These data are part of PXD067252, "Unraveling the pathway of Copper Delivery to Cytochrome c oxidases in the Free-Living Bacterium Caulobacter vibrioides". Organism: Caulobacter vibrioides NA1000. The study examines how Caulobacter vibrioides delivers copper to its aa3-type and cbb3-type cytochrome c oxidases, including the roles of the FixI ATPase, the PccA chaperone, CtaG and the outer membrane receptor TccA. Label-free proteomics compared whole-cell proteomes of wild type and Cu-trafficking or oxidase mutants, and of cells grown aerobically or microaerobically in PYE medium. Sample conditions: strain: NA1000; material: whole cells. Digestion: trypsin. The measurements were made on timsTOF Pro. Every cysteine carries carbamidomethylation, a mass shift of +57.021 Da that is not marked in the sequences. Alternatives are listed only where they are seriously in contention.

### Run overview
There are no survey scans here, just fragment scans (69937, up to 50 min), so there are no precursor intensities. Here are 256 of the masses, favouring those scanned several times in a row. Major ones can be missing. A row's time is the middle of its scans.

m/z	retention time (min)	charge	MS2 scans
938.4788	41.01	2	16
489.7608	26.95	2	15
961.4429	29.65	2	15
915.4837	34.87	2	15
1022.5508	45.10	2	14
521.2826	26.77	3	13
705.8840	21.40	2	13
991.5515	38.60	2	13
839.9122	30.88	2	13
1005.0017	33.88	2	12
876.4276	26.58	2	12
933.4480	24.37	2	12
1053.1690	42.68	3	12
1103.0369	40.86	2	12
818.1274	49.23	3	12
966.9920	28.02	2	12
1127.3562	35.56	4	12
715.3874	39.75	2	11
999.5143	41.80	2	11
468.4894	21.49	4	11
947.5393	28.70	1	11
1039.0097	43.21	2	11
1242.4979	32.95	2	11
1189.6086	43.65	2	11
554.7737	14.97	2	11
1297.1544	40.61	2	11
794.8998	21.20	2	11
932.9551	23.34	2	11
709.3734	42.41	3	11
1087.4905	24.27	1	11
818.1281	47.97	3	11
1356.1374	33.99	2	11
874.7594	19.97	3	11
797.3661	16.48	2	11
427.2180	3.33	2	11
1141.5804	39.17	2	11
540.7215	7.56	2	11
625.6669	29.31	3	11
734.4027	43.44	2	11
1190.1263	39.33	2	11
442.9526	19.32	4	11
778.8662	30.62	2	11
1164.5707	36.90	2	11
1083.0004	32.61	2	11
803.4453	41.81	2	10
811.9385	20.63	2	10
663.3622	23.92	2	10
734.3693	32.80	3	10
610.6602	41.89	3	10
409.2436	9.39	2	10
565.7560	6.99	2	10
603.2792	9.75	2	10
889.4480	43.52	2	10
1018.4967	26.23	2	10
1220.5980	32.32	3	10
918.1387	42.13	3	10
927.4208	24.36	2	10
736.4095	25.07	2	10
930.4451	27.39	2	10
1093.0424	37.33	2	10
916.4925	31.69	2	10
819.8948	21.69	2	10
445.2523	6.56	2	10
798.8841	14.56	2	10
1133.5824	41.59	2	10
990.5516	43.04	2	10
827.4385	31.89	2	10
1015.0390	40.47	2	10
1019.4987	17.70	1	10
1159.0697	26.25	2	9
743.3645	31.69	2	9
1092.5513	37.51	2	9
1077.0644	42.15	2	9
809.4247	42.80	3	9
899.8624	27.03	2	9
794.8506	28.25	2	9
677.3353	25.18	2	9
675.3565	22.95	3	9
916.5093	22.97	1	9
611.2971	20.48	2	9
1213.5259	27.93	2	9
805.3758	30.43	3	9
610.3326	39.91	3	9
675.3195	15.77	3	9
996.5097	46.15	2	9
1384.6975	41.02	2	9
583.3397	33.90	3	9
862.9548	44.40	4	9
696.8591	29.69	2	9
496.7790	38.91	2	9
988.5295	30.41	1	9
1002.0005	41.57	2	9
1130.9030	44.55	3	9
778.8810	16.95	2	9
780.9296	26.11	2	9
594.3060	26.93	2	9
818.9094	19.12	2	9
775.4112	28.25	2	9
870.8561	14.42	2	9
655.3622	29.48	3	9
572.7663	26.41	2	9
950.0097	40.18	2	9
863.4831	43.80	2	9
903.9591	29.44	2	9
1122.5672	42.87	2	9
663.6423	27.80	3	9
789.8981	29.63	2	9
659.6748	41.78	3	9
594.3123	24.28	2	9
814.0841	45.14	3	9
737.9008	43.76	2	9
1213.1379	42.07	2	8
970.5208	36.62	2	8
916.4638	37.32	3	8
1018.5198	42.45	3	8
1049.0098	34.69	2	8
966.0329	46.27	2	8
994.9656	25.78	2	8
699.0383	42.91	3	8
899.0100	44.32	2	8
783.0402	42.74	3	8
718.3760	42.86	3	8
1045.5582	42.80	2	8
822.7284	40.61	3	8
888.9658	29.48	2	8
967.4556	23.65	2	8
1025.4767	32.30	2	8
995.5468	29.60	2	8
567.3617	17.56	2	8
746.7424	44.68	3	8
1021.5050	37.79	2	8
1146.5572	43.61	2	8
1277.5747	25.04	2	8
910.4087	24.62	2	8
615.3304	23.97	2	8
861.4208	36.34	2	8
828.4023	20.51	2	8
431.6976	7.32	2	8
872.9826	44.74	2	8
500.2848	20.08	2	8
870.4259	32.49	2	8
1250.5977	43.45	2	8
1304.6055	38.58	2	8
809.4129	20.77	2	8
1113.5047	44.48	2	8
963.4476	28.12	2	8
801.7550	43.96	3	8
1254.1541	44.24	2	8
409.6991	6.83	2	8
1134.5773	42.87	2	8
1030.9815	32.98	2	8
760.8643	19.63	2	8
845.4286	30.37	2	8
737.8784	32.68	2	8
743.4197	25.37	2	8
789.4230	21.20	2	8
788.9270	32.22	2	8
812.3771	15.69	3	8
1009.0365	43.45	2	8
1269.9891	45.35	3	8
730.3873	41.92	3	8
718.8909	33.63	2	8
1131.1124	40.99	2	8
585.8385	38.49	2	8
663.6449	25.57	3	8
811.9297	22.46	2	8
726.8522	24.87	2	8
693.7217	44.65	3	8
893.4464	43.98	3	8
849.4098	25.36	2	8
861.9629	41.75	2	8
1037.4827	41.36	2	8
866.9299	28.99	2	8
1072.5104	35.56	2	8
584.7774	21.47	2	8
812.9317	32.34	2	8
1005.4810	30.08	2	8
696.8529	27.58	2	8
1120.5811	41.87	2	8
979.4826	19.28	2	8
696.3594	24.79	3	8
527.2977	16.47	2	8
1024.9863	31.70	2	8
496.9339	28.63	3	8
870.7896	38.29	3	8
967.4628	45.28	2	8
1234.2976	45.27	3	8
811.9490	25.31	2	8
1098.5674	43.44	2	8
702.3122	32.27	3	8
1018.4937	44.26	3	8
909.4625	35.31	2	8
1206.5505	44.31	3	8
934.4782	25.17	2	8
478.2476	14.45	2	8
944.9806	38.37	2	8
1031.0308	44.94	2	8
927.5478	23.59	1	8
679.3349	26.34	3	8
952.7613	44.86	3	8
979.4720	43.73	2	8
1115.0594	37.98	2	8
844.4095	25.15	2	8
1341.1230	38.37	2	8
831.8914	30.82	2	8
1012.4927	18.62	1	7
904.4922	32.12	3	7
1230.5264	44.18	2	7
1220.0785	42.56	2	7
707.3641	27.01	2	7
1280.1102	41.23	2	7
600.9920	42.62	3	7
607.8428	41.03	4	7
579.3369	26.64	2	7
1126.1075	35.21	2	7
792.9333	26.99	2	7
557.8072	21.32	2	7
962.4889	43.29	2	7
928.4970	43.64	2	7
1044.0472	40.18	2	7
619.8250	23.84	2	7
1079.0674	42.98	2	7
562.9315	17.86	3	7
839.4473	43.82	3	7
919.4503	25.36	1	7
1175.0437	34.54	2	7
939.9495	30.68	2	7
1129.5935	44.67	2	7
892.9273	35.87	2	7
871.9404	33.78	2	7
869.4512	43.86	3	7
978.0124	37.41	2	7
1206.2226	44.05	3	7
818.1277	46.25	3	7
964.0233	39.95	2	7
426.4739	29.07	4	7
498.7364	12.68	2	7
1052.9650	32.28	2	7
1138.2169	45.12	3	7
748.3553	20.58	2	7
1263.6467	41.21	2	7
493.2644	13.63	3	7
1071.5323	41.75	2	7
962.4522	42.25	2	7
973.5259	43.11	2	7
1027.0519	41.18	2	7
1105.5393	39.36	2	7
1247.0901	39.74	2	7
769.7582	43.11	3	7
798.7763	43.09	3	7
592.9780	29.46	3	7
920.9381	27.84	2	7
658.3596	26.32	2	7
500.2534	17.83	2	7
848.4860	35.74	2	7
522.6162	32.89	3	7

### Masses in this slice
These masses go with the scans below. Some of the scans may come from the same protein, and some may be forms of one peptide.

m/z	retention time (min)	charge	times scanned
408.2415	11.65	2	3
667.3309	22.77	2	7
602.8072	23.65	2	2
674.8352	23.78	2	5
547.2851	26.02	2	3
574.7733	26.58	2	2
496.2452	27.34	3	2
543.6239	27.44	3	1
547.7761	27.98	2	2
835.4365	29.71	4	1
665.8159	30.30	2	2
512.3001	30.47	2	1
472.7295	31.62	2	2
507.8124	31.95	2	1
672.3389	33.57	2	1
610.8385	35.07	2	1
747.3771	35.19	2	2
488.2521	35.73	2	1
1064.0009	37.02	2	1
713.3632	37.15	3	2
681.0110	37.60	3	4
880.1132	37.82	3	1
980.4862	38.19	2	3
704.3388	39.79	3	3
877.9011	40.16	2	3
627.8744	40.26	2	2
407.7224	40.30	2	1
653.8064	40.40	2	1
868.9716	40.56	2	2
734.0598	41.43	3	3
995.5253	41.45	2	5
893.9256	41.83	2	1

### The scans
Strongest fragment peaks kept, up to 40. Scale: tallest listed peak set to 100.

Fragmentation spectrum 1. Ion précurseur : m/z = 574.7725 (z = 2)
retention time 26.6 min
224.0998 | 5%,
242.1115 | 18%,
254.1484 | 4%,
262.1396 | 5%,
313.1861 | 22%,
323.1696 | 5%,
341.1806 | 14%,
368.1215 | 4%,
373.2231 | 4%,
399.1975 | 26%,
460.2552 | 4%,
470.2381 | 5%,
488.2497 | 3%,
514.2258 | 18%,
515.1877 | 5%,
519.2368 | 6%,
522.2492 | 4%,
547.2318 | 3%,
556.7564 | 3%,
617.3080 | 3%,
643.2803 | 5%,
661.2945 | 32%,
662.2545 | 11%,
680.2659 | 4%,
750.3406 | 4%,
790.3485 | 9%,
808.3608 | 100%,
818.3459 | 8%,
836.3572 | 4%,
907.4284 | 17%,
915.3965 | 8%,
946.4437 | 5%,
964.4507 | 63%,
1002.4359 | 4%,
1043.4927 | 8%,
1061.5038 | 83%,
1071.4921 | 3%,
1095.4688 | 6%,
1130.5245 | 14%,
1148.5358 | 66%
Proposed sequence: SPGVFFDHDK
Confidence: 99%
Ions assigned: 224.0998 (b3-H2O); 242.1115 (b3); 254.1484 (internal PGV); 262.1396 (y2); 313.1861 (a4); 323.1696 (b4-H2O); 341.1806 (b4); 368.1215 (internal DHD); 399.1975 (y3); 460.2552 (a5); 470.2381 (b5-H2O); 488.2497 (b5); 514.2258 (y4); 515.1877 (internal FDHD); 522.2492 (y9-H2O++); 547.2318 (internal FFDH); 617.3080 (b6-H2O); 643.2803 (y5-H2O); 661.2945 (y5); 750.3406 (b7); 790.3485 (y6-H2O); 808.3608 (y6); 907.4284 (y7); 946.4437 (y8-H2O); 964.4507 (y8); 1002.4359 (b9); 1043.4927 (y9-H2O); 1061.5038 (y9); 1148.5358 (precursor)

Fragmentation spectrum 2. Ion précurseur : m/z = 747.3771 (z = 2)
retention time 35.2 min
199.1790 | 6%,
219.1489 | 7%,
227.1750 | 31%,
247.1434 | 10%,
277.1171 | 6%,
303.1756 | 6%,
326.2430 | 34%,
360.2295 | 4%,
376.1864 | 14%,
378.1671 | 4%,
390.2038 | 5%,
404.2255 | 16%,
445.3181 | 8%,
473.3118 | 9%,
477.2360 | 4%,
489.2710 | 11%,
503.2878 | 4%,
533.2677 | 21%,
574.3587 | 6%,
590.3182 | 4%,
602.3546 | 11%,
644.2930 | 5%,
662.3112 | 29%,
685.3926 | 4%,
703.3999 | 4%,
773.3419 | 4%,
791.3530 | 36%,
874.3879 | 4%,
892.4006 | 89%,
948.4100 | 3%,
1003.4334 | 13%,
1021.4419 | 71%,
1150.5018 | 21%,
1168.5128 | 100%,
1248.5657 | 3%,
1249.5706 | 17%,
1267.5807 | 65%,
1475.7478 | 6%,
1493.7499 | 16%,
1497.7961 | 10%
Proposed sequence: LIVFETEEETGAR
Confidence: 99%
Ions assigned: 199.1790 (a2); 219.1489 (internal VF-CO); 227.1750 (b2); 247.1434 (internal VF); 277.1171 (internal FE); 303.1756 (y3); 326.2430 (b3); 360.2295 (internal IVF); 376.1864 (internal VFE); 378.1671 (internal FET); 404.2255 (y4); 445.3181 (a4); 473.3118 (b4); 477.2360 (internal VFET); 489.2710 (internal IVFE); 533.2677 (y5); 574.3587 (a5); 602.3546 (b5); 644.2930 (y6-H2O); 662.3112 (y6); 685.3926 (b6-H2O); 703.3999 (b6); 773.3419 (y7-H2O); 791.3530 (y7); 874.3879 (y8-H2O); 892.4006 (y8); 1003.4334 (y9-H2O); 1021.4419 (y9); 1150.5018 (y10-H2O); 1168.5128 (y10); 1249.5706 (y11-H2O); 1267.5807 (y11); 1493.7499 (precursor)

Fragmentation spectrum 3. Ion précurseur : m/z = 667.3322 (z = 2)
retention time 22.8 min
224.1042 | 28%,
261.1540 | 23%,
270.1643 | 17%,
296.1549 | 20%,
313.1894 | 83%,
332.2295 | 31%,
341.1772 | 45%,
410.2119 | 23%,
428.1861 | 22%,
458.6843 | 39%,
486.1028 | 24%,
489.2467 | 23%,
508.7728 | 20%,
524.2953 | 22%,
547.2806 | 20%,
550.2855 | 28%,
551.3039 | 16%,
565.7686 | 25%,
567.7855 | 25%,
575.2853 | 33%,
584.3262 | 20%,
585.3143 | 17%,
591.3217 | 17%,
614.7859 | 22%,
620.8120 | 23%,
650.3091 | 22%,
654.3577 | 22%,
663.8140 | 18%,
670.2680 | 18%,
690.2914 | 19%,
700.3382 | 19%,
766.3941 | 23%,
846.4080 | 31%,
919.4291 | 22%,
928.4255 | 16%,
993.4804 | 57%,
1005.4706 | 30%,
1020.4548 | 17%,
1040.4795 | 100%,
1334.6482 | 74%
Relative to scan 1, the neutral mass is about 185.12 Da heavier. The peaks in common include scan 1's b4. Shifted by that mass: scan 1's y3 to 584.3262 (y5 here), y5 to 846.4080 (y7 here), y6 to 993.4804 (y8 here).
Proposed sequence: SPGVFFDHDKGK
Confidence: 99%
Ions assigned: 224.1042 (b3-H2O); 313.1894 (a4); 332.2295 (y3); 341.1772 (b4); 565.7686 (b10++); 575.2853 (y10++); 584.3262 (y5); 846.4080 (y7); 993.4804 (y8)

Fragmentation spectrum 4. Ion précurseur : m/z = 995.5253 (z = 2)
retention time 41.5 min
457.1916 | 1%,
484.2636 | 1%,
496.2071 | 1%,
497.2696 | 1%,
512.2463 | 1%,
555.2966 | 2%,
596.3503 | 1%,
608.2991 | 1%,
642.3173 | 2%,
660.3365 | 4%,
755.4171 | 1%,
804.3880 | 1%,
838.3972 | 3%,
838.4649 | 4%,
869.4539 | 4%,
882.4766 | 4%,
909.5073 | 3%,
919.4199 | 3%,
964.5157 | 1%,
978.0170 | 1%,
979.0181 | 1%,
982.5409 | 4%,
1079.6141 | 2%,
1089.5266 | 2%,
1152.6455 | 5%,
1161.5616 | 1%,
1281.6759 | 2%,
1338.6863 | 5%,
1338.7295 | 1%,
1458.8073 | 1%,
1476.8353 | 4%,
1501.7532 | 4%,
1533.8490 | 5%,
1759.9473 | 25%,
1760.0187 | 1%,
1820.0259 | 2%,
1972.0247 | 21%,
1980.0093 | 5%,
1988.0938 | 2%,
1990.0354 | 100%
Proposed sequence: ETPEGPNIGLINSLATHAR
Confidence: 99%
Ions assigned: 457.1916 (b4); 484.2636 (y4); 496.2071 (b5-H2O); 555.2966 (y5); 608.2991 (internal PEGPNI); 755.4171 (y7); 838.3972 (b8); 869.4539 (y8); 982.5409 (y9); 1152.6455 (y11); 1458.8073 (y14-H2O); 1476.8353 (y14); 1533.8490 (y15); 1759.9473 (y17); 1990.0354 (precursor)

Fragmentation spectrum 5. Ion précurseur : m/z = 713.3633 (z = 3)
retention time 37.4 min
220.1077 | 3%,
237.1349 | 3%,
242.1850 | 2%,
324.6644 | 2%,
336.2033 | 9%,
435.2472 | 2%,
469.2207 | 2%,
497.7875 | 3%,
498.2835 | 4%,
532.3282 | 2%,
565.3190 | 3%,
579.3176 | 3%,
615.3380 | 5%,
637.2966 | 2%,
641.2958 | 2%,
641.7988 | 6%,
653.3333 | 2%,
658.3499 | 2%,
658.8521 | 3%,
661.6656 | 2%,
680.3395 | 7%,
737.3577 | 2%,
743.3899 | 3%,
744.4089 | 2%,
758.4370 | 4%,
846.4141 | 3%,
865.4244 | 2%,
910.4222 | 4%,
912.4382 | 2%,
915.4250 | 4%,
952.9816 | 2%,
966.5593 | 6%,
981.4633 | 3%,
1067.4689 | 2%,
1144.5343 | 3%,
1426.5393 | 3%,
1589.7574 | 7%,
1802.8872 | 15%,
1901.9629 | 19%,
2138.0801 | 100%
Proposed sequence: VHVLTHGLHYASSVFEGER
Confidence: 99%
Ions assigned: 237.1349 (b2); 336.2033 (b3); 497.7875 (b9++); 532.3282 (b5-H2O); 579.3176 (b10++); 637.2966 (y5); 641.2958 (y11++); 658.3499 (b12++); 658.8521 (b12++ isotope); 680.3395 (y18+++); 744.4089 (b7); 910.4222 (y8); 981.4633 (y9); 1144.5343 (y10); 1802.8872 (y16); 1901.9629 (y17); 2138.0801 (precursor)

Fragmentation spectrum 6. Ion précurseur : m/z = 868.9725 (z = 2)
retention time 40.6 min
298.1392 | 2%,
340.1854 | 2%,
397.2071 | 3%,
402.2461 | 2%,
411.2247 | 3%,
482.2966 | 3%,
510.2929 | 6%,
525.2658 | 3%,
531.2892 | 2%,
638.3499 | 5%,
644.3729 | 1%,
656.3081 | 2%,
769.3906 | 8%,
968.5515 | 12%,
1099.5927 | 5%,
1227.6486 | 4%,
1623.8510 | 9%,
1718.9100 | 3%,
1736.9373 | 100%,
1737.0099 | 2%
Proposed sequence: IPEAVQMPNLIEVQR
Confidence: 99%
Ions assigned: 298.1392 (internal PEA); 340.1854 (b3); 397.2071 (internal PEAV); 402.2461 (y3); 411.2247 (b4); 482.2966 (a5); 510.2929 (b5); 525.2658 (internal PEAVQ); 531.2892 (y4); 638.3499 (b6); 644.3729 (y5); 656.3081 (internal PEAVQM); 769.3906 (b7); 968.5515 (y8); 1099.5927 (y9); 1227.6486 (y10); 1623.8510 (y14); 1736.9373 (precursor)

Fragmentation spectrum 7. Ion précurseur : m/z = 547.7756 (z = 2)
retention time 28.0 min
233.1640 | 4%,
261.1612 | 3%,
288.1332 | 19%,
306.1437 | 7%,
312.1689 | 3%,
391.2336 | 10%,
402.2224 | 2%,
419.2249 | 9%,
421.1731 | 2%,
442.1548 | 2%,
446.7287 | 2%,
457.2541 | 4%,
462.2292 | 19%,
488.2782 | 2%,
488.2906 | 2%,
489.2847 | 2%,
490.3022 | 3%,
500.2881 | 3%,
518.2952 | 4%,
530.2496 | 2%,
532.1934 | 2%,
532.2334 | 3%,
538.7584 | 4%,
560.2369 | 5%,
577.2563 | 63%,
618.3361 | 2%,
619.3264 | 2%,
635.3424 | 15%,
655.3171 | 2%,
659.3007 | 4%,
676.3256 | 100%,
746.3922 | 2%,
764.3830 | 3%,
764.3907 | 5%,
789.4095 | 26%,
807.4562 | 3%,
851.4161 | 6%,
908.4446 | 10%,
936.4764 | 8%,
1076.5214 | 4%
Proposed sequence: GTFIVN(deam)GTER
Confidence: 99%
Ions assigned: 233.1640 (internal FI-CO); 261.1612 (internal FI); 288.1332 (b3-H2O); 306.1437 (b3); 391.2336 (a4); 419.2249 (b4); 462.2292 (y4); 490.3022 (a5); 500.2881 (b5-H2O); 518.2952 (b5); 577.2563 (y5); 659.3007 (y6-NH3); 676.3256 (y6); 789.4095 (y7); 936.4764 (y8)

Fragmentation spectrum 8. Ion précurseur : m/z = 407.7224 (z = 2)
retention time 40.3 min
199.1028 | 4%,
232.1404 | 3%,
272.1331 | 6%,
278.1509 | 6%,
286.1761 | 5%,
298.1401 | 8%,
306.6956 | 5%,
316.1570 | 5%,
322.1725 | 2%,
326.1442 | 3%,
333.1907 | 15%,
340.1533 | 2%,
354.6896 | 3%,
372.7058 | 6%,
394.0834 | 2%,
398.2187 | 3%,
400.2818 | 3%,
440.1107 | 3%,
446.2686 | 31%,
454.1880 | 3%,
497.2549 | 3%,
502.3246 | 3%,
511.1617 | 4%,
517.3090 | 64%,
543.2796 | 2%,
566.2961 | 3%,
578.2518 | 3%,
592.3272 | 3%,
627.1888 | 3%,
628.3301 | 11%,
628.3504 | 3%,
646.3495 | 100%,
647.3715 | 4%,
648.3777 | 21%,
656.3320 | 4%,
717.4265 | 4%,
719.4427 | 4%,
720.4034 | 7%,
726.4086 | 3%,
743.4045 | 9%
Proposed sequence: APEALTGR
Confidence: 99%
Ions assigned: 232.1404 (y2); 286.1761 (internal ALT); 298.1401 (b3); 333.1907 (y3); 446.2686 (y4); 517.3090 (y5); 646.3495 (y6); 743.4045 (y7)

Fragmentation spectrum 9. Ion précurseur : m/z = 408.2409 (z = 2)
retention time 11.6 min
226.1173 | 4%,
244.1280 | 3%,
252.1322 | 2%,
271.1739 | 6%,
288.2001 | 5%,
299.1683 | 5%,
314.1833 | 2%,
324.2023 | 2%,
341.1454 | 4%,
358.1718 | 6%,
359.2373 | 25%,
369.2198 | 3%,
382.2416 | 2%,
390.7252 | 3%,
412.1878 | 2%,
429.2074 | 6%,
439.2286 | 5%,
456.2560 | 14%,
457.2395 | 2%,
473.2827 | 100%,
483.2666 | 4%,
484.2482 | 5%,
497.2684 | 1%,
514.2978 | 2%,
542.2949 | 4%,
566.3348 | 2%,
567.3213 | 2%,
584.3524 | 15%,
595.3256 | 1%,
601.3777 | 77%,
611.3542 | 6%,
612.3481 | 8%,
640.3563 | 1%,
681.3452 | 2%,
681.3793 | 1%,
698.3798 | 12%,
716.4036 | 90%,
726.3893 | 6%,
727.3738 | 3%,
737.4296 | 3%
Proposed sequence: VDKNAIR
Confidence: 99%
Ions assigned: 244.1280 (internal DK); 271.1739 (y2-NH3); 288.2001 (y2); 299.1683 (internal NAI); 314.1833 (internal KNA); 358.1718 (internal DKN); 359.2373 (y3); 429.2074 (internal DKNA); 439.2286 (b4-H2O); 456.2560 (y4-NH3); 457.2395 (b4); 473.2827 (y4); 584.3524 (y5-NH3); 601.3777 (y5); 716.4036 (y6)

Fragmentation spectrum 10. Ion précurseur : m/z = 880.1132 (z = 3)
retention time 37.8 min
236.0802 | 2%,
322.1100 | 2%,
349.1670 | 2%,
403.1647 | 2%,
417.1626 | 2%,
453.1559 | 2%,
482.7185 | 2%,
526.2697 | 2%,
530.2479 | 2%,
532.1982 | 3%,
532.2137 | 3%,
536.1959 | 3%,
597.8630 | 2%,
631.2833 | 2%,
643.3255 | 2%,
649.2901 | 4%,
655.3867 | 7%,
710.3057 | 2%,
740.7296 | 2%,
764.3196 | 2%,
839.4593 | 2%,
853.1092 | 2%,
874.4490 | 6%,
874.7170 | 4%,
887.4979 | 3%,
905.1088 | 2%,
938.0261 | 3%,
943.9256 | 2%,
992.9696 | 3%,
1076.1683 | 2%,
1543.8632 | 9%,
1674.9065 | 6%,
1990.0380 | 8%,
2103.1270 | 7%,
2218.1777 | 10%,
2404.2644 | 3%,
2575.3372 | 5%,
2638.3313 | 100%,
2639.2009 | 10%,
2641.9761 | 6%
Proposed sequence: M(ox)SSVDIDTVMPHDLINAKPAAAAVR
Confidence: 90%
Ions assigned: 322.1100 (b3); 403.1647 (b4-H2O); 536.1959 (b5); 597.8630 (y12++); 631.2833 (b6-H2O); 649.2901 (b6); 655.3867 (y7); 764.3196 (b7); 874.4490 (precursor-NH3+++); 887.4979 (y17++); 938.0261 (y18++); 1543.8632 (y15); 1674.9065 (y16); 1990.0380 (y19); 2103.1270 (y20); 2218.1777 (y21); 2404.2644 (y23); 2638.3313 (precursor)

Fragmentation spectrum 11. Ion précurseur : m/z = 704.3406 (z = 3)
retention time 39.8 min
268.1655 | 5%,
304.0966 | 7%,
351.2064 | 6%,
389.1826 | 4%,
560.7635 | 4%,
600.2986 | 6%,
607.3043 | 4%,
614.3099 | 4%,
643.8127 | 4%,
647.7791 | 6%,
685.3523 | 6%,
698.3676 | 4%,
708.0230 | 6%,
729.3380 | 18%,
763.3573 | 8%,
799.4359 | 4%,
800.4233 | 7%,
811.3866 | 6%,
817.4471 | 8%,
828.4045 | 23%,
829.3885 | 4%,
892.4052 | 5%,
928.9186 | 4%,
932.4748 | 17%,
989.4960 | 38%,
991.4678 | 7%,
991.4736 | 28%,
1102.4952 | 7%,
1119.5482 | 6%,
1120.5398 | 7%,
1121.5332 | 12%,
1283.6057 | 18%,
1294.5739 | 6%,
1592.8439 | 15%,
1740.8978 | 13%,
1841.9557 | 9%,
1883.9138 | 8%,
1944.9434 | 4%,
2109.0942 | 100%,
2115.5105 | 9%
Proposed sequence: DIKEQDVYMGDIPLMTDK
Confidence: 90%
Ions assigned: 304.0966 (internal MGD); 560.7635 (y10++); 607.3043 (y5); 614.3099 (b5); 647.7791 (b11++); 729.3380 (b6); 799.4359 (y7-H2O); 800.4233 (y7-NH3); 811.3866 (b7-NH3); 817.4471 (y7); 828.4045 (b7); 932.4748 (y8); 989.4960 (y9); 991.4736 (b8); 1120.5398 (y10); 1283.6057 (y11); 1294.5739 (b11)

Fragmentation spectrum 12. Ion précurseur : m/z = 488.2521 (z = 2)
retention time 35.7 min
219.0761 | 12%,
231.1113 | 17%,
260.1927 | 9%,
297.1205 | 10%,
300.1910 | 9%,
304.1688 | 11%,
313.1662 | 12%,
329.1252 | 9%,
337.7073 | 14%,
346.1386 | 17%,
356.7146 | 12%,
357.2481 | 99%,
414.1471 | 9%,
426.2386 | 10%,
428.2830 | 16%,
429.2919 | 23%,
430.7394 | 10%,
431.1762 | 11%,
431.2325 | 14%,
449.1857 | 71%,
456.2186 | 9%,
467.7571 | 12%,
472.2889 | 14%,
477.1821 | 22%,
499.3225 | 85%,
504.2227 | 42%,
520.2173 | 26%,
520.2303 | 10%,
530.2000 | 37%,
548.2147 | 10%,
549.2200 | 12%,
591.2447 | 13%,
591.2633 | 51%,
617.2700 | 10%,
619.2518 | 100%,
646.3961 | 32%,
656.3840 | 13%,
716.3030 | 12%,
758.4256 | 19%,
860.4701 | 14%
Proposed sequence: DMT(-h2o)FAAPLK
Confidence: 80%
Lower-ranked matches: D(-h2o)MTFAAPLK [5%]
Ions assigned (top candidate): 219.0761 (a2); 231.1113 (internal T(-h2o)F); 260.1927 (y2); 357.2481 (y3); 428.2830 (y4); 430.7394 (y8++); 449.1857 (a4); 477.1821 (b4); 499.3225 (y5); 520.2173 (a5); 530.2000 (b5-H2O); 548.2147 (b5); 619.2518 (b6); 646.3961 (y6); 716.3030 (b7); 860.4701 (y8)

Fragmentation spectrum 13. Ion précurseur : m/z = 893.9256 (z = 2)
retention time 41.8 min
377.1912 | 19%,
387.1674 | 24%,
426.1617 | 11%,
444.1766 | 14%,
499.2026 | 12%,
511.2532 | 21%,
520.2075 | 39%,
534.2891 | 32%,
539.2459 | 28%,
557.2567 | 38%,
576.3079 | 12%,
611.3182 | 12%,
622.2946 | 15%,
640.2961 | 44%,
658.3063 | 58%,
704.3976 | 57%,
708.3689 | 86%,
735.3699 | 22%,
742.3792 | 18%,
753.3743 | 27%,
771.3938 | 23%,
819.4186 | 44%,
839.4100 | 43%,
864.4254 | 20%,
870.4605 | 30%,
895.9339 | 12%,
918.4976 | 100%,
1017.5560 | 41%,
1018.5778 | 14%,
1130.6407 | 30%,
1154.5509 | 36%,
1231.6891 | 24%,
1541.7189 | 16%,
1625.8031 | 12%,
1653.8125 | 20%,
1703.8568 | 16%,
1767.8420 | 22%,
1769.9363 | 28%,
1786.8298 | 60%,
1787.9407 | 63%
Proposed sequence: MSSVDIDTVMPHDLIN
Confidence: 90%
Ions assigned: 387.1674 (b4-H2O); 520.2075 (b5); 611.3182 (y5); 708.3689 (y6); 839.4100 (y7); 1154.5509 (y10); 1541.7189 (b14); 1786.8298 (precursor)

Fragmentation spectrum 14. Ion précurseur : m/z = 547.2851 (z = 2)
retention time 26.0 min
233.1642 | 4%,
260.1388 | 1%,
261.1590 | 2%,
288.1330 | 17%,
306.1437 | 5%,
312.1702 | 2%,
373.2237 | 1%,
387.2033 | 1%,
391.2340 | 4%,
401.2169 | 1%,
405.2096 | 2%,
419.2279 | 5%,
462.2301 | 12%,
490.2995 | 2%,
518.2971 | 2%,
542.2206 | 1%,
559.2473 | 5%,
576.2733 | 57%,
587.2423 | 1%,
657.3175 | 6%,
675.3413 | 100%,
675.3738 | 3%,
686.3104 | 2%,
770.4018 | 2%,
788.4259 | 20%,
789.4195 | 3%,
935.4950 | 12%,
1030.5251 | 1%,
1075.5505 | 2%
Compared with scan 7, the neutral mass is about 0.98 Da lighter. Shared peaks include that scan's b3, b4, b5 and y4. Shifted by that mass: scan 7's y5 to 576.2733, y6 to 675.3413, y7 to 788.4259, y8 to 935.4950.
Proposed sequence: GTFIVNGTER
Confidence: 99%
Ions assigned: 233.1642 (internal FI-CO); 261.1590 (internal FI); 288.1330 (b3-H2O); 306.1437 (b3); 391.2340 (a4); 401.2169 (b4-H2O); 405.2096 (y3); 419.2279 (b4); 462.2301 (y4); 490.2995 (a5); 518.2971 (b5); 559.2473 (y5-NH3); 576.2733 (y5); 675.3413 (y6); 788.4259 (y7); 935.4950 (y8)

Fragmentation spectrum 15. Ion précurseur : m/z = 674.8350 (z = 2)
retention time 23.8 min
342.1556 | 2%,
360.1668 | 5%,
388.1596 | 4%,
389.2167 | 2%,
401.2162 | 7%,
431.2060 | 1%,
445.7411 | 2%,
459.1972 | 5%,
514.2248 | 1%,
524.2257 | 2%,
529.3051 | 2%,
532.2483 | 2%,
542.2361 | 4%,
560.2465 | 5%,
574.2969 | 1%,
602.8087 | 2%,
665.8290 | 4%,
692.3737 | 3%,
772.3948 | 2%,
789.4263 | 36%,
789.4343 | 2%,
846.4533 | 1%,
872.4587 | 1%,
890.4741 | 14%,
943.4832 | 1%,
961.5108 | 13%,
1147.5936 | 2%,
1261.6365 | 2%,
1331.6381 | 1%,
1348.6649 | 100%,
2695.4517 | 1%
Proposed sequence: SGGWATPYKPER
Confidence: 99%
Ions assigned: 360.1668 (a4); 388.1596 (b4); 389.2167 (internal PYK); 401.2162 (y3); 431.2060 (a5); 445.7411 (y7++); 459.1972 (b5); 529.3051 (y4); 532.2483 (a6); 542.2361 (b6-H2O); 560.2465 (b6); 574.2969 (y9++); 602.8087 (y10++); 665.8290 (precursor-H2O++); 692.3737 (y5); 772.3948 (y6-NH3); 789.4263 (y6); 872.4587 (y7-H2O); 890.4741 (y7); 961.5108 (y8); 1147.5936 (y9); 1261.6365 (y11); 1348.6649 (precursor)

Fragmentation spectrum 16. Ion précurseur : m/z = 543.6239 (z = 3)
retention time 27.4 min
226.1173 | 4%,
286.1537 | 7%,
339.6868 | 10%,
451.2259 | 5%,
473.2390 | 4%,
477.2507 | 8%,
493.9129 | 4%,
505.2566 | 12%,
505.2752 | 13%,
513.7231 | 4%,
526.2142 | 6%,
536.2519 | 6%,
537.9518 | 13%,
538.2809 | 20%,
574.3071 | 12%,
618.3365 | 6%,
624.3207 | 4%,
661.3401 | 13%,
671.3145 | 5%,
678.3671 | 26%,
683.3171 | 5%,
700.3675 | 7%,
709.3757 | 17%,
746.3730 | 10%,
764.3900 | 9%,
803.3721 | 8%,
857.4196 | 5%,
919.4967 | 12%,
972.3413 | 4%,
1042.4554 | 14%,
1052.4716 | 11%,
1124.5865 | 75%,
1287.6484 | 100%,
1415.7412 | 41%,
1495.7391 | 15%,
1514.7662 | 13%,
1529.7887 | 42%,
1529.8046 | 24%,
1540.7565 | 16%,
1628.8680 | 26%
Proposed sequence: VNKYGFIESPYRR
Confidence: 99%
Ions assigned: 339.6868 (y5++); 477.2507 (y3-NH3); 505.2752 (b4); 537.9518 (precursor-NH3+++); 538.2809 (precursor-NH3+++ isotope); 574.3071 (y4-NH3); 661.3401 (y5-NH3); 678.3671 (y5); 709.3757 (b6); 1124.5865 (y9); 1287.6484 (y10); 1415.7412 (y11); 1529.7887 (y12)

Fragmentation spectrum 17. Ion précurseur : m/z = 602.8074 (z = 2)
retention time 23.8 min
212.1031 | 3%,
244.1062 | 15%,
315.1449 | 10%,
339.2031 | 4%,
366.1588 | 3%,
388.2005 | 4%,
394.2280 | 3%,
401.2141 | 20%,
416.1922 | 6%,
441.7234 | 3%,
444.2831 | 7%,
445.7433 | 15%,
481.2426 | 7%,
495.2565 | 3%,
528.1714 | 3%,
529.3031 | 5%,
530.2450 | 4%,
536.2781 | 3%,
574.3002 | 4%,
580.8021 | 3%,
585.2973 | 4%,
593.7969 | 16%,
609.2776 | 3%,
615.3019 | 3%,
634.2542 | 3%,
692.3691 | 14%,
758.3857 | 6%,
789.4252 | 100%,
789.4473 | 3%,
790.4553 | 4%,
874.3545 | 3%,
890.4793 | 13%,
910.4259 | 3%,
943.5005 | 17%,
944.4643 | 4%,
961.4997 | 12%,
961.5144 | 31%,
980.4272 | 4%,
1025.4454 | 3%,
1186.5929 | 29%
Relative to scan 15, this peptide measures about 144.06 Da lighter. The peaks in common include that scan's y3, y4, y5, y6, y7, y7++, y8 and y9++. Moved by the same mass: that scan's b4 to 244.1062 (b2 here), b5 to 315.1449 (b3 here), b6 to 416.1922 (b4 here).
Proposed sequence: GWATPYKPER
Confidence: 99%
Ions assigned: 244.1062 (b2); 315.1449 (b3); 388.2005 (a4); 401.2141 (y3); 416.1922 (b4); 445.7433 (y7++); 529.3031 (y4); 574.3002 (y9++); 593.7969 (precursor-H2O++); 692.3691 (y5); 789.4252 (y6); 890.4793 (y7); 943.5005 (y8-H2O); 961.5144 (y8)

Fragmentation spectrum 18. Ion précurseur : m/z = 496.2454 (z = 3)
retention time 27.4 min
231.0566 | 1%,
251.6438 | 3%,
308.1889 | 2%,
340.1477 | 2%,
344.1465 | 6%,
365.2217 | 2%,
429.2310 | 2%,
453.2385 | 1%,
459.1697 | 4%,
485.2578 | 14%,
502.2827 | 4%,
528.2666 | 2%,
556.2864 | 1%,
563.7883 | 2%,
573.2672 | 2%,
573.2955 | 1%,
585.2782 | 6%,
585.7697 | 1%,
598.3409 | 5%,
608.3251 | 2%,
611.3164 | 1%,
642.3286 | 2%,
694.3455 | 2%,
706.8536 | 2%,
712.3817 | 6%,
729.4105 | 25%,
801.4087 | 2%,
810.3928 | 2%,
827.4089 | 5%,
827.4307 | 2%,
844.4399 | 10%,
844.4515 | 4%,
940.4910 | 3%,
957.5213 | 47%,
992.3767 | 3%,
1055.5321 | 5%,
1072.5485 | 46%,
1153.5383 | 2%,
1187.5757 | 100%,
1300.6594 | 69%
Proposed sequence: GEIDDIDNLGNRR
Confidence: 99%
Ions assigned: 251.6438 (y4++); 308.1889 (y5++); 344.1465 (internal IDD); 459.1697 (internal DDID); 485.2578 (y4-NH3); 502.2827 (y4); 528.2666 (y9-NH3++); 598.3409 (y5-NH3); 712.3817 (y6-NH3); 729.4105 (y6); 827.4089 (y7-NH3); 844.4399 (y7); 940.4910 (y8-NH3); 957.5213 (y8); 1072.5485 (y9); 1187.5757 (y10); 1300.6594 (y11)

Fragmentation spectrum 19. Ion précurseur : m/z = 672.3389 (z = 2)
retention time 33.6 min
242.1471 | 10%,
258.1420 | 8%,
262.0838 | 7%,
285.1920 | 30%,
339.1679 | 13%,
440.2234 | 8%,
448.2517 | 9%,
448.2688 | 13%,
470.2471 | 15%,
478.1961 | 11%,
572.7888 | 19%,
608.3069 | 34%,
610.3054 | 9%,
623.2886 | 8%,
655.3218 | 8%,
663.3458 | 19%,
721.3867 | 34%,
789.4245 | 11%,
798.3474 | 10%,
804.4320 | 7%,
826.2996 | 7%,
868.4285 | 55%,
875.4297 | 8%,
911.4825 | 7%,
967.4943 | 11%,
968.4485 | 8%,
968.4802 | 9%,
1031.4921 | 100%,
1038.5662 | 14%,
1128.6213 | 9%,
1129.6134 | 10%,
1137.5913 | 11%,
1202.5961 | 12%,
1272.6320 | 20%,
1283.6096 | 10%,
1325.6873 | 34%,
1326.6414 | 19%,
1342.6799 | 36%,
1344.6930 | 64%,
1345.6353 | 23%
Proposed sequence: AAGLYM(ox)ICTISK
Confidence: 99%
Ions assigned: 262.0838 (internal CT); 448.2688 (y4); 572.7888 (y9++); 608.3069 (y5); 623.2886 (b6); 721.3867 (y6); 804.4320 (y7-CH4SO); 868.4285 (y7); 967.4943 (y8-CH4SO); 1031.4921 (y8); 1137.5913 (y10-CH4SO); 1272.6320 (y11)

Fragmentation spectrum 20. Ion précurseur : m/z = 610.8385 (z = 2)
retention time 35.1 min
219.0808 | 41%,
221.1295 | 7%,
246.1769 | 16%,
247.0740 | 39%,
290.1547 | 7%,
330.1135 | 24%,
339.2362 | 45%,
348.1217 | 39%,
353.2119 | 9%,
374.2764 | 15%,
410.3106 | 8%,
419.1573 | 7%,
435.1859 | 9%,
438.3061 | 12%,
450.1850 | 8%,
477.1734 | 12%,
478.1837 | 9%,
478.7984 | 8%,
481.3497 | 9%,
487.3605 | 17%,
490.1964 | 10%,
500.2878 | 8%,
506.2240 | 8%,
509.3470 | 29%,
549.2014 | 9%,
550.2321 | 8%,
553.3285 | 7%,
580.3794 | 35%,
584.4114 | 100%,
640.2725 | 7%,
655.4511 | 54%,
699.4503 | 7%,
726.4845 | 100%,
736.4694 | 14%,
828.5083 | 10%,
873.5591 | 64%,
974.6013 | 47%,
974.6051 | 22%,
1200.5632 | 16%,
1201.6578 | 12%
Proposed sequence: DMTFAAPLKVK
Confidence: 99%
Ions assigned: 219.0808 (a2); 246.1769 (y2); 247.0740 (b2); 330.1135 (b3-H2O); 339.2362 (internal PLK); 348.1217 (b3); 374.2764 (y3); 438.3061 (internal PLKV); 477.1734 (b4-H2O); 478.7984 (y9-H2O++); 487.3605 (y4); 553.3285 (y10++); 584.4114 (y5); 655.4511 (y6); 726.4845 (y7); 873.5591 (y8); 974.6051 (y9)

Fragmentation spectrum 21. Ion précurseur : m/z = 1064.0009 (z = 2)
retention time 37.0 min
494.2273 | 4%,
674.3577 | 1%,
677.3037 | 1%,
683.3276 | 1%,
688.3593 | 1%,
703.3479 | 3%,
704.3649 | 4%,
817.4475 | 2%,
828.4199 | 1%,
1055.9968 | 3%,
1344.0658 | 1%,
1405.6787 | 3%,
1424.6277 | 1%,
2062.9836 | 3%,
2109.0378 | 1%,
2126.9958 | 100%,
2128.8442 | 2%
Proposed sequence: DIKEQDVYM(ox)GDIPLMTDK
Confidence: 60%
Ions assigned: 494.2273 (y4); 704.3649 (y6); 817.4475 (y7); 828.4199 (b7); 2126.9958 (precursor)

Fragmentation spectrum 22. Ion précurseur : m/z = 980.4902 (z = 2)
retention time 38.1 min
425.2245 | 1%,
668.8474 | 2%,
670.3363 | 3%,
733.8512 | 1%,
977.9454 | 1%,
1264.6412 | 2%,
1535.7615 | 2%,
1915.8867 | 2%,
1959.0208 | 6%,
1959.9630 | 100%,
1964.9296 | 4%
Proposed sequence: VMRPGEPPTVEAAEAMFK
Confidence: 60%
Ions assigned: 425.2245 (y3); 670.3363 (b6); 1264.6412 (b12); 1535.7615 (b15); 1959.9630 (precursor)

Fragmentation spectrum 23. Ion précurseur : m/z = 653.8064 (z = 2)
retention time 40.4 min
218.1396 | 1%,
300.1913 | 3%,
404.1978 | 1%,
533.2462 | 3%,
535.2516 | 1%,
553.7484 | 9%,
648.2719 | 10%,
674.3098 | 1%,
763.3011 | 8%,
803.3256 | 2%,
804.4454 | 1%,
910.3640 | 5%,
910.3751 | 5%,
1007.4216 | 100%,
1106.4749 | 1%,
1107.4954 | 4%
Proposed sequence: SLVPFDDRDGW
Confidence: 99%
Ions assigned: 300.1913 (b3); 533.2462 (y4); 553.7484 (y9++); 648.2719 (y5); 763.3011 (y6); 910.3640 (y7); 1007.4216 (y8)

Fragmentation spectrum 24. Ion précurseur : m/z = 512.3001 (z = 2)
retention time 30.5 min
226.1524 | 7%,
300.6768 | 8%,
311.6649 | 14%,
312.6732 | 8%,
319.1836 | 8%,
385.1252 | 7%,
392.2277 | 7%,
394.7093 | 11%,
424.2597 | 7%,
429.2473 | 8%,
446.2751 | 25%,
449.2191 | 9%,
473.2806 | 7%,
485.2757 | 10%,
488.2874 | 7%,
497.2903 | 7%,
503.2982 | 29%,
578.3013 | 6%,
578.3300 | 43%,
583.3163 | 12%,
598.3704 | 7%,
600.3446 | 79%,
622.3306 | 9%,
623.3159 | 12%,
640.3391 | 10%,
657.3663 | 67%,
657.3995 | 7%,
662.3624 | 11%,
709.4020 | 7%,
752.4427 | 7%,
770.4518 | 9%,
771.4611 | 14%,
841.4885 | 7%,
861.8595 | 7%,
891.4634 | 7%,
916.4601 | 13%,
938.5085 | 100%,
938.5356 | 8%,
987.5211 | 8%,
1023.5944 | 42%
Proposed sequence: LS(-h2o)ALGPGGLTR
Confidence: 85%
Ions assigned: 226.1524 (a3); 300.6768 (y6++); 424.2597 (b5); 429.2473 (y4-NH3); 446.2751 (y4); 485.2757 (y5-H2O); 503.2982 (y5); 578.3300 (b7); 583.3163 (y6-NH3); 600.3446 (y6); 640.3391 (y7-NH3); 657.3663 (y7); 752.4427 (y8-H2O); 770.4518 (y8); 841.4885 (y9); 1023.5944 (precursor)

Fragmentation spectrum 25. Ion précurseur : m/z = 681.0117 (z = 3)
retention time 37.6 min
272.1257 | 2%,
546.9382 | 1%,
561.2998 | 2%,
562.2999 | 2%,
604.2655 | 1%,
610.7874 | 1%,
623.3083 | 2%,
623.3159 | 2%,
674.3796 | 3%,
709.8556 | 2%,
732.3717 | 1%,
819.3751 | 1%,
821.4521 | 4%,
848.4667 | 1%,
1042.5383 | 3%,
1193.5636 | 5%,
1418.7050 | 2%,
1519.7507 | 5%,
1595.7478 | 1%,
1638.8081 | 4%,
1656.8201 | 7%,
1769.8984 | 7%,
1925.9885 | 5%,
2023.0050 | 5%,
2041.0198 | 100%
Proposed sequence: DGVLHTPKPDCFLDGITR
Confidence: 99%
Ions assigned: 272.1257 (b3); 561.2998 (y5); 610.7874 (b11++); 623.3159 (b6); 674.3796 (y6); 709.8556 (y12++); 821.4521 (y7); 848.4667 (b8); 1042.5383 (b10-H2O); 1193.5636 (y10); 1418.7050 (y12); 1519.7507 (y13); 1595.7478 (b14); 1638.8081 (y14-H2O); 1656.8201 (y14); 1769.8984 (y15); 1925.9885 (y17); 2041.0198 (precursor)

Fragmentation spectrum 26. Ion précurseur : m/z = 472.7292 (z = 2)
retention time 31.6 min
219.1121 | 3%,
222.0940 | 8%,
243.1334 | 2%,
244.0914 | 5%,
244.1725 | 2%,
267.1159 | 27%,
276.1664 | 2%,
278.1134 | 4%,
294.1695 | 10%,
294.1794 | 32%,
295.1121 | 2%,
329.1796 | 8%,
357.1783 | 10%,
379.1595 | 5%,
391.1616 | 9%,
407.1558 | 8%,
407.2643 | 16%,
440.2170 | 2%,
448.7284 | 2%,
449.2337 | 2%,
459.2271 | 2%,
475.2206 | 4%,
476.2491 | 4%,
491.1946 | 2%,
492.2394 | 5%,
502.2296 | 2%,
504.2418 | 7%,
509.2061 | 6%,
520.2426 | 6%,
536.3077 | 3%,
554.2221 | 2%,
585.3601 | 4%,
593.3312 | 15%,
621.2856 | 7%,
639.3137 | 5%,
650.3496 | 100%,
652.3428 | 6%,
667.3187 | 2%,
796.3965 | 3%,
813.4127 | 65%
Proposed sequence: MYGGEIFK
Confidence: 99%
Ions assigned: 243.1334 (internal EI); 244.0914 (internal GGE); 267.1159 (a2); 278.1134 (internal YGG); 294.1794 (y2); 295.1121 (b2); 357.1783 (internal GGEI); 407.1558 (internal YGGE); 407.2643 (y3); 536.3077 (y4); 593.3312 (y5); 650.3496 (y6); 813.4127 (y7)

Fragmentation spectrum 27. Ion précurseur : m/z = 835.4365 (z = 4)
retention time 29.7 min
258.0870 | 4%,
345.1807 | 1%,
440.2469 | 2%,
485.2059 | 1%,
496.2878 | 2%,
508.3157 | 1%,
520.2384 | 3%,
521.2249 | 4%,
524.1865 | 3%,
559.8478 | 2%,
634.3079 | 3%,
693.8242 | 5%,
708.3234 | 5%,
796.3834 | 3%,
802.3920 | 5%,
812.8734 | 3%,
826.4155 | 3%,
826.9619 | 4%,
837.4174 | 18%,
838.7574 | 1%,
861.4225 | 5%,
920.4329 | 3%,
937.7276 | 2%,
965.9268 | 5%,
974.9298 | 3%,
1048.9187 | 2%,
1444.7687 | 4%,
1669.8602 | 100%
Proposed sequence: unassigned

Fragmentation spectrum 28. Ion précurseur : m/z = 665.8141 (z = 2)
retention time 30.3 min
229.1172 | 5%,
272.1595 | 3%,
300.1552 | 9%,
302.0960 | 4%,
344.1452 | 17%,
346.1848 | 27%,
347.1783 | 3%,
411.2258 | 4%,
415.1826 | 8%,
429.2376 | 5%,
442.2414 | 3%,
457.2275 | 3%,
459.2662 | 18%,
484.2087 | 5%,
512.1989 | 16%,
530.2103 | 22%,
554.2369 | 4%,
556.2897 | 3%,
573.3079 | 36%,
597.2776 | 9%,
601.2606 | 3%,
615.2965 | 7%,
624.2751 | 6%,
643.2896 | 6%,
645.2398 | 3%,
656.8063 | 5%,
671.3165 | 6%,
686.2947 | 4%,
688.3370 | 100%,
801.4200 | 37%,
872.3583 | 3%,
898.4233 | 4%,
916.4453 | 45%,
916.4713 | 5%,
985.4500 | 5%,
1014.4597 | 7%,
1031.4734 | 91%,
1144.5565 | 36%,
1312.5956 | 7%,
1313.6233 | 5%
Relative to scan 18, the neutral mass is about 156.10 Da lighter. Moved by the same mass: scan 18's y4 to 346.1848 (y3 here), y6 to 573.3079 (y5 here), y7 to 688.3370 (y6 here), y8 to 801.4200 (y7 here), y9 to 916.4453 (y8 here).
Proposed sequence: GEIDDIDNLGNR
Confidence: 99%
Ions assigned: 229.1172 (internal ID); 272.1595 (a3); 300.1552 (b3); 344.1452 (internal IDD); 346.1848 (y3); 415.1826 (b4); 442.2414 (y4-NH3); 457.2275 (internal IDDI); 459.2662 (y4); 512.1989 (b5-H2O); 530.2103 (b5); 556.2897 (y5-NH3); 573.3079 (y5); 615.2965 (a6); 643.2896 (b6); 656.8063 (precursor-H2O++); 671.3165 (y6-NH3); 688.3370 (y6); 801.4200 (y7); 872.3583 (b8); 916.4453 (y8); 985.4500 (b9); 1014.4597 (y9-NH3); 1031.4734 (y9); 1144.5565 (y10)

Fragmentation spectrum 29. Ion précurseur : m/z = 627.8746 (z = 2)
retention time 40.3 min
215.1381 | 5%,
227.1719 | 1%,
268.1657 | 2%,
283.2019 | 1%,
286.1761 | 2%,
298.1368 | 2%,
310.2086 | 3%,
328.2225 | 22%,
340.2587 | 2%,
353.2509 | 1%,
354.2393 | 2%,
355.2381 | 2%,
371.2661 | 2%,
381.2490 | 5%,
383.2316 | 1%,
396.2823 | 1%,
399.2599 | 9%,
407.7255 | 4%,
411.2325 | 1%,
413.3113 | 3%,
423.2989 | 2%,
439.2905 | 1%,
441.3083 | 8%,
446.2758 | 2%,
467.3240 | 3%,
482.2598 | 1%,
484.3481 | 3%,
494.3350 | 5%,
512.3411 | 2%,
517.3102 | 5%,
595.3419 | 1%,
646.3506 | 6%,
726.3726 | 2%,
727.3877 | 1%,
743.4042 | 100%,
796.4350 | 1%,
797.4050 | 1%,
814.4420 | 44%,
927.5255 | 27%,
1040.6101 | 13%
Relative to scan 8, the neutral mass is about 440.30 Da heavier. Recurring here: scan 8's y4, y5, y6 and y7.
Proposed sequence: TLLLAPEALTGR
Confidence: 99%
Ions assigned: 215.1381 (b2); 268.1657 (internal ALT-H2O); 286.1761 (internal ALT); 310.2086 (b3-H2O); 328.2225 (b3); 340.2587 (internal LLL); 407.7255 (y8++); 413.3113 (a4); 423.2989 (b4-H2O); 441.3083 (b4); 446.2758 (y4); 484.3481 (a5); 494.3350 (b5-H2O); 512.3411 (b5); 517.3102 (y5); 646.3506 (y6); 726.3726 (y7-NH3); 743.4042 (y7); 796.4350 (y8-H2O); 797.4050 (y8-NH3); 814.4420 (y8); 927.5255 (y9); 1040.6101 (y10)

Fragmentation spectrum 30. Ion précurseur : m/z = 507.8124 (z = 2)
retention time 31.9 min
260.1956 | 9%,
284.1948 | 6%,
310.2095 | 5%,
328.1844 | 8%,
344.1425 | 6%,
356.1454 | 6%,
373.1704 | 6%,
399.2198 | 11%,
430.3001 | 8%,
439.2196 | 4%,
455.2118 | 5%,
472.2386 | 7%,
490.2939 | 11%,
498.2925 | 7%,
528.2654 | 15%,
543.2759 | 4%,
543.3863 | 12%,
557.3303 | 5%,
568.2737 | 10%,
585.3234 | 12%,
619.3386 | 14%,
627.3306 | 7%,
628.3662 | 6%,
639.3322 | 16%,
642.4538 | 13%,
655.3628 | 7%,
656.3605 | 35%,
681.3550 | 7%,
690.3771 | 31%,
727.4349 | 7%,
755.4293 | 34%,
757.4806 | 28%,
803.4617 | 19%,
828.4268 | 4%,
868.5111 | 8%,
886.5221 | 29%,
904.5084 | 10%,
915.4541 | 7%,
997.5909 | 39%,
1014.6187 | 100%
Proposed sequence: KEDVLAVLK
Confidence: 99%
Ions assigned: 260.1956 (y2); 284.1948 (internal VLA); 328.1844 (internal DVL); 344.1425 (internal EDV); 356.1454 (b3-NH3); 373.1704 (b3); 399.2198 (internal DVLA); 430.3001 (y4); 455.2118 (b4-NH3); 472.2386 (b4); 543.3863 (y5); 557.3303 (a5); 585.3234 (b5); 628.3662 (a6); 639.3322 (b6-NH3); 642.4538 (y6); 656.3605 (b6); 727.4349 (a7); 755.4293 (b7); 757.4806 (y7); 868.5111 (b8); 886.5221 (y8); 1014.6187 (precursor)
Probable co-eluting peptide: VSFIETYR/2 at m/z 507.77, with 568.2737 (y4); 681.3550 (y5); 828.4268 (y6); 915.4541 (y7)

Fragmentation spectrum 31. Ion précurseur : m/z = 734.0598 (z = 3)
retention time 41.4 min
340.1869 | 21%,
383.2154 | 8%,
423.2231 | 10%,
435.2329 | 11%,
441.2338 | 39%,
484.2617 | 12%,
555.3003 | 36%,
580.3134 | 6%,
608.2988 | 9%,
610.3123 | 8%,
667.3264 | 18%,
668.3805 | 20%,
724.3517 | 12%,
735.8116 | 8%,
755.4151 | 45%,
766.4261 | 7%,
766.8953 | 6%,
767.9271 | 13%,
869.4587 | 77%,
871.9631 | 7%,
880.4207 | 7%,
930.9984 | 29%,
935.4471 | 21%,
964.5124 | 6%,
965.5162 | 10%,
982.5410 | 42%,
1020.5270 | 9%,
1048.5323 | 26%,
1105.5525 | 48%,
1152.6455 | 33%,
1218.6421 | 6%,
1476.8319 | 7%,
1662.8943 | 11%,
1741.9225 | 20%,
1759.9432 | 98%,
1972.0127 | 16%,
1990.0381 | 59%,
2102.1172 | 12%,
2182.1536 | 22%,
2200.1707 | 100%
Against scan 4, the neutral mass is about 210.12 Da heavier. The peaks in common include that scan's y4, y5, y7, y8, y9, y11, y14 and y17. Moved by the same mass: that scan's b4 to 667.3264 (b6 here), b8 to 1048.5323 (b10 here).
Proposed sequence: PIETPEGPNIGLINSLATHAR
Confidence: 99%
Ions assigned: 340.1869 (b3); 383.2154 (y3); 423.2231 (b4-H2O); 435.2329 (y8++); 441.2338 (b4); 484.2617 (y4); 555.3003 (y5); 667.3264 (b6); 668.3805 (y6); 724.3517 (b7); 755.4151 (y7); 869.4587 (y8); 871.9631 (y17-NH3++); 930.9984 (y18++); 935.4471 (b9); 965.5162 (y9-NH3); 982.5410 (y9); 1048.5323 (b10); 1105.5525 (b11); 1152.6455 (y11); 1218.6421 (b12); 1476.8319 (y14); 1662.8943 (y16); 1741.9225 (y17-H2O); 1759.9432 (y17); 1972.0127 (y19-H2O); 1990.0381 (y19); 2200.1707 (precursor)

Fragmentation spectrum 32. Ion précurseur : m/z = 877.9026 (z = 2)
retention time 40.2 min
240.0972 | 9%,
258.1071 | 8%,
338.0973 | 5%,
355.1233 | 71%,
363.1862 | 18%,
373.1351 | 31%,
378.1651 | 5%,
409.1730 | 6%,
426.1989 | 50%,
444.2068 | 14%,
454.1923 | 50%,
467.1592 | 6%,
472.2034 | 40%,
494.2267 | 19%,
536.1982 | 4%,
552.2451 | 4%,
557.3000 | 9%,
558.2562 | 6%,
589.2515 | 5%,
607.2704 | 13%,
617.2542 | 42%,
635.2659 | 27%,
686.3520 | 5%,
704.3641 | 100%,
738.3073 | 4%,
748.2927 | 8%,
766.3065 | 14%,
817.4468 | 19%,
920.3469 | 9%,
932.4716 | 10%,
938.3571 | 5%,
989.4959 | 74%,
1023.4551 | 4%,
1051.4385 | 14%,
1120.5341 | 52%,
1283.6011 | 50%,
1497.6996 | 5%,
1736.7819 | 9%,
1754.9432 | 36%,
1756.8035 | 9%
Compared with scan 11, the neutral mass is about 356.21 Da lighter. Shared peaks include that scan's y7, y8, y9, y10 and y11. Moved by the same mass: scan 11's b5 to 258.1071 (b2 here), b6 to 373.1351 (b3 here), b7 to 472.2034 (b4 here), b8 to 635.2659 (b5 here), b11 to 938.3571 (b8 here).
Proposed sequence: EQDVYMGDIPLMTDK
Confidence: 99%
Ions assigned: 240.0972 (b2-H2O); 258.1071 (b2); 355.1233 (b3-H2O); 363.1862 (y3); 373.1351 (b3); 378.1651 (internal DVY); 444.2068 (a4); 454.1923 (b4-H2O); 467.1592 (internal YMGD); 472.2034 (b4); 494.2267 (y4); 558.2562 (internal PLMTD); 607.2704 (a5); 617.2542 (b5-H2O); 635.2659 (b5); 686.3520 (y6-H2O); 704.3641 (y6); 738.3073 (a6); 748.2927 (b6-H2O); 766.3065 (b6); 817.4468 (y7); 920.3469 (b8-H2O); 932.4716 (y8); 938.3571 (b8); 989.4959 (y9); 1051.4385 (b9); 1120.5341 (y10); 1283.6011 (y11); 1497.6996 (y13)

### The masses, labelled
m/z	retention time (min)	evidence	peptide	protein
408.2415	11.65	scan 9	VDKNAIR	rpoB
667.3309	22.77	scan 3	SPGVFFDHDKGK	rpoB
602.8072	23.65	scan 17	GWATPYKPER	rpoB
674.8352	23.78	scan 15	SGGWATPYKPER	rpoB
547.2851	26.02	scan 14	GTFIVNGTER	rpoB
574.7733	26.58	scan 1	SPGVFFDHDK	rpoB
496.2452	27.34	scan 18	GEIDDIDNLGNRR	rpoB
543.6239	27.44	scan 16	VNKYGFIESPYRR	rpoB
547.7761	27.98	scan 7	GTFIVN(deam)GTER	rpoB
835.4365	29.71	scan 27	unassigned	-
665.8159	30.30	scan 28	GEIDDIDNLGNR	rpoB
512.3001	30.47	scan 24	LS(-h2o)ALGPGGLTR	rpoB
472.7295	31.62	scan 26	MYGGEIFK	ilvE
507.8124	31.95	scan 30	KEDVLAVLK	rpoB
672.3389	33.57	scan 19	AAGLYM(ox)ICTISK	ilvE
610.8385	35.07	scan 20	DMTFAAPLKVK	rpoB
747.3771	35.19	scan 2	LIVFETEEETGAR	rpoB
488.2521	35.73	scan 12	DMT(-h2o)FAAPLK (site uncertain)	rpoB
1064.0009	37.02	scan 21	DIKEQDVYM(ox)GDIPLMTDK (uncertain)	rpoB, if the peptide is right
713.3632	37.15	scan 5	VHVLTHGLHYASSVFEGER	ilvE
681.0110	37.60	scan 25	DGVLHTPKPDCFLDGITR	ilvE
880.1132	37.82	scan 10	M(ox)SSVDIDTVMPHDLINAKPAAAAVR	rpoB
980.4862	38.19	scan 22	VMRPGEPPTVEAAEAMFK (uncertain)	rpoB, if the peptide is right
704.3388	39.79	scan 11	DIKEQDVYMGDIPLMTDK	rpoB
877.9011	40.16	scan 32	EQDVYMGDIPLMTDK	rpoB
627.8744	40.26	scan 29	TLLLAPEALTGR	rpoB
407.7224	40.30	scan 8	APEALTGR	rpoB
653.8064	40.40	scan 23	SLVPFDDRDGW	ilvE
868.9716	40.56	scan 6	IPEAVQMPNLIEVQR	rpoB
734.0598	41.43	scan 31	PIETPEGPNIGLINSLATHAR	rpoB
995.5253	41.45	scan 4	ETPEGPNIGLINSLATHAR	rpoB
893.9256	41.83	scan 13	MSSVDIDTVMPHDLIN	rpoB

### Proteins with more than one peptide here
- Scans 1, 2, 3, 4, 6, 7, 8, 9, 10, 11, 12, 13, 14, 15, 16, 17, 18, 20, 24, 28, 29, 30, 31 and 32: 23 peptides of DNA-directed RNA polymerase subunit beta (rpoB, B8GZW7). These scans cover residues 18-32, 93-103, 106-118, 122-149, 158-169, 240-251, 292-303, 361-367, 430-438, 448-460, 487-511, 538-548 and 568-601 of its 1356 residues. Scans 21 and 22 may belong here too.
- Scans 5, 19, 23, 25 and 26: 5 peptides of Branched-chain-amino-acid aminotransferase (ilvE, A0A0H3CB77). These scans cover residues 2-12, 27-53, 160-171 and 204-221 of its 296 residues.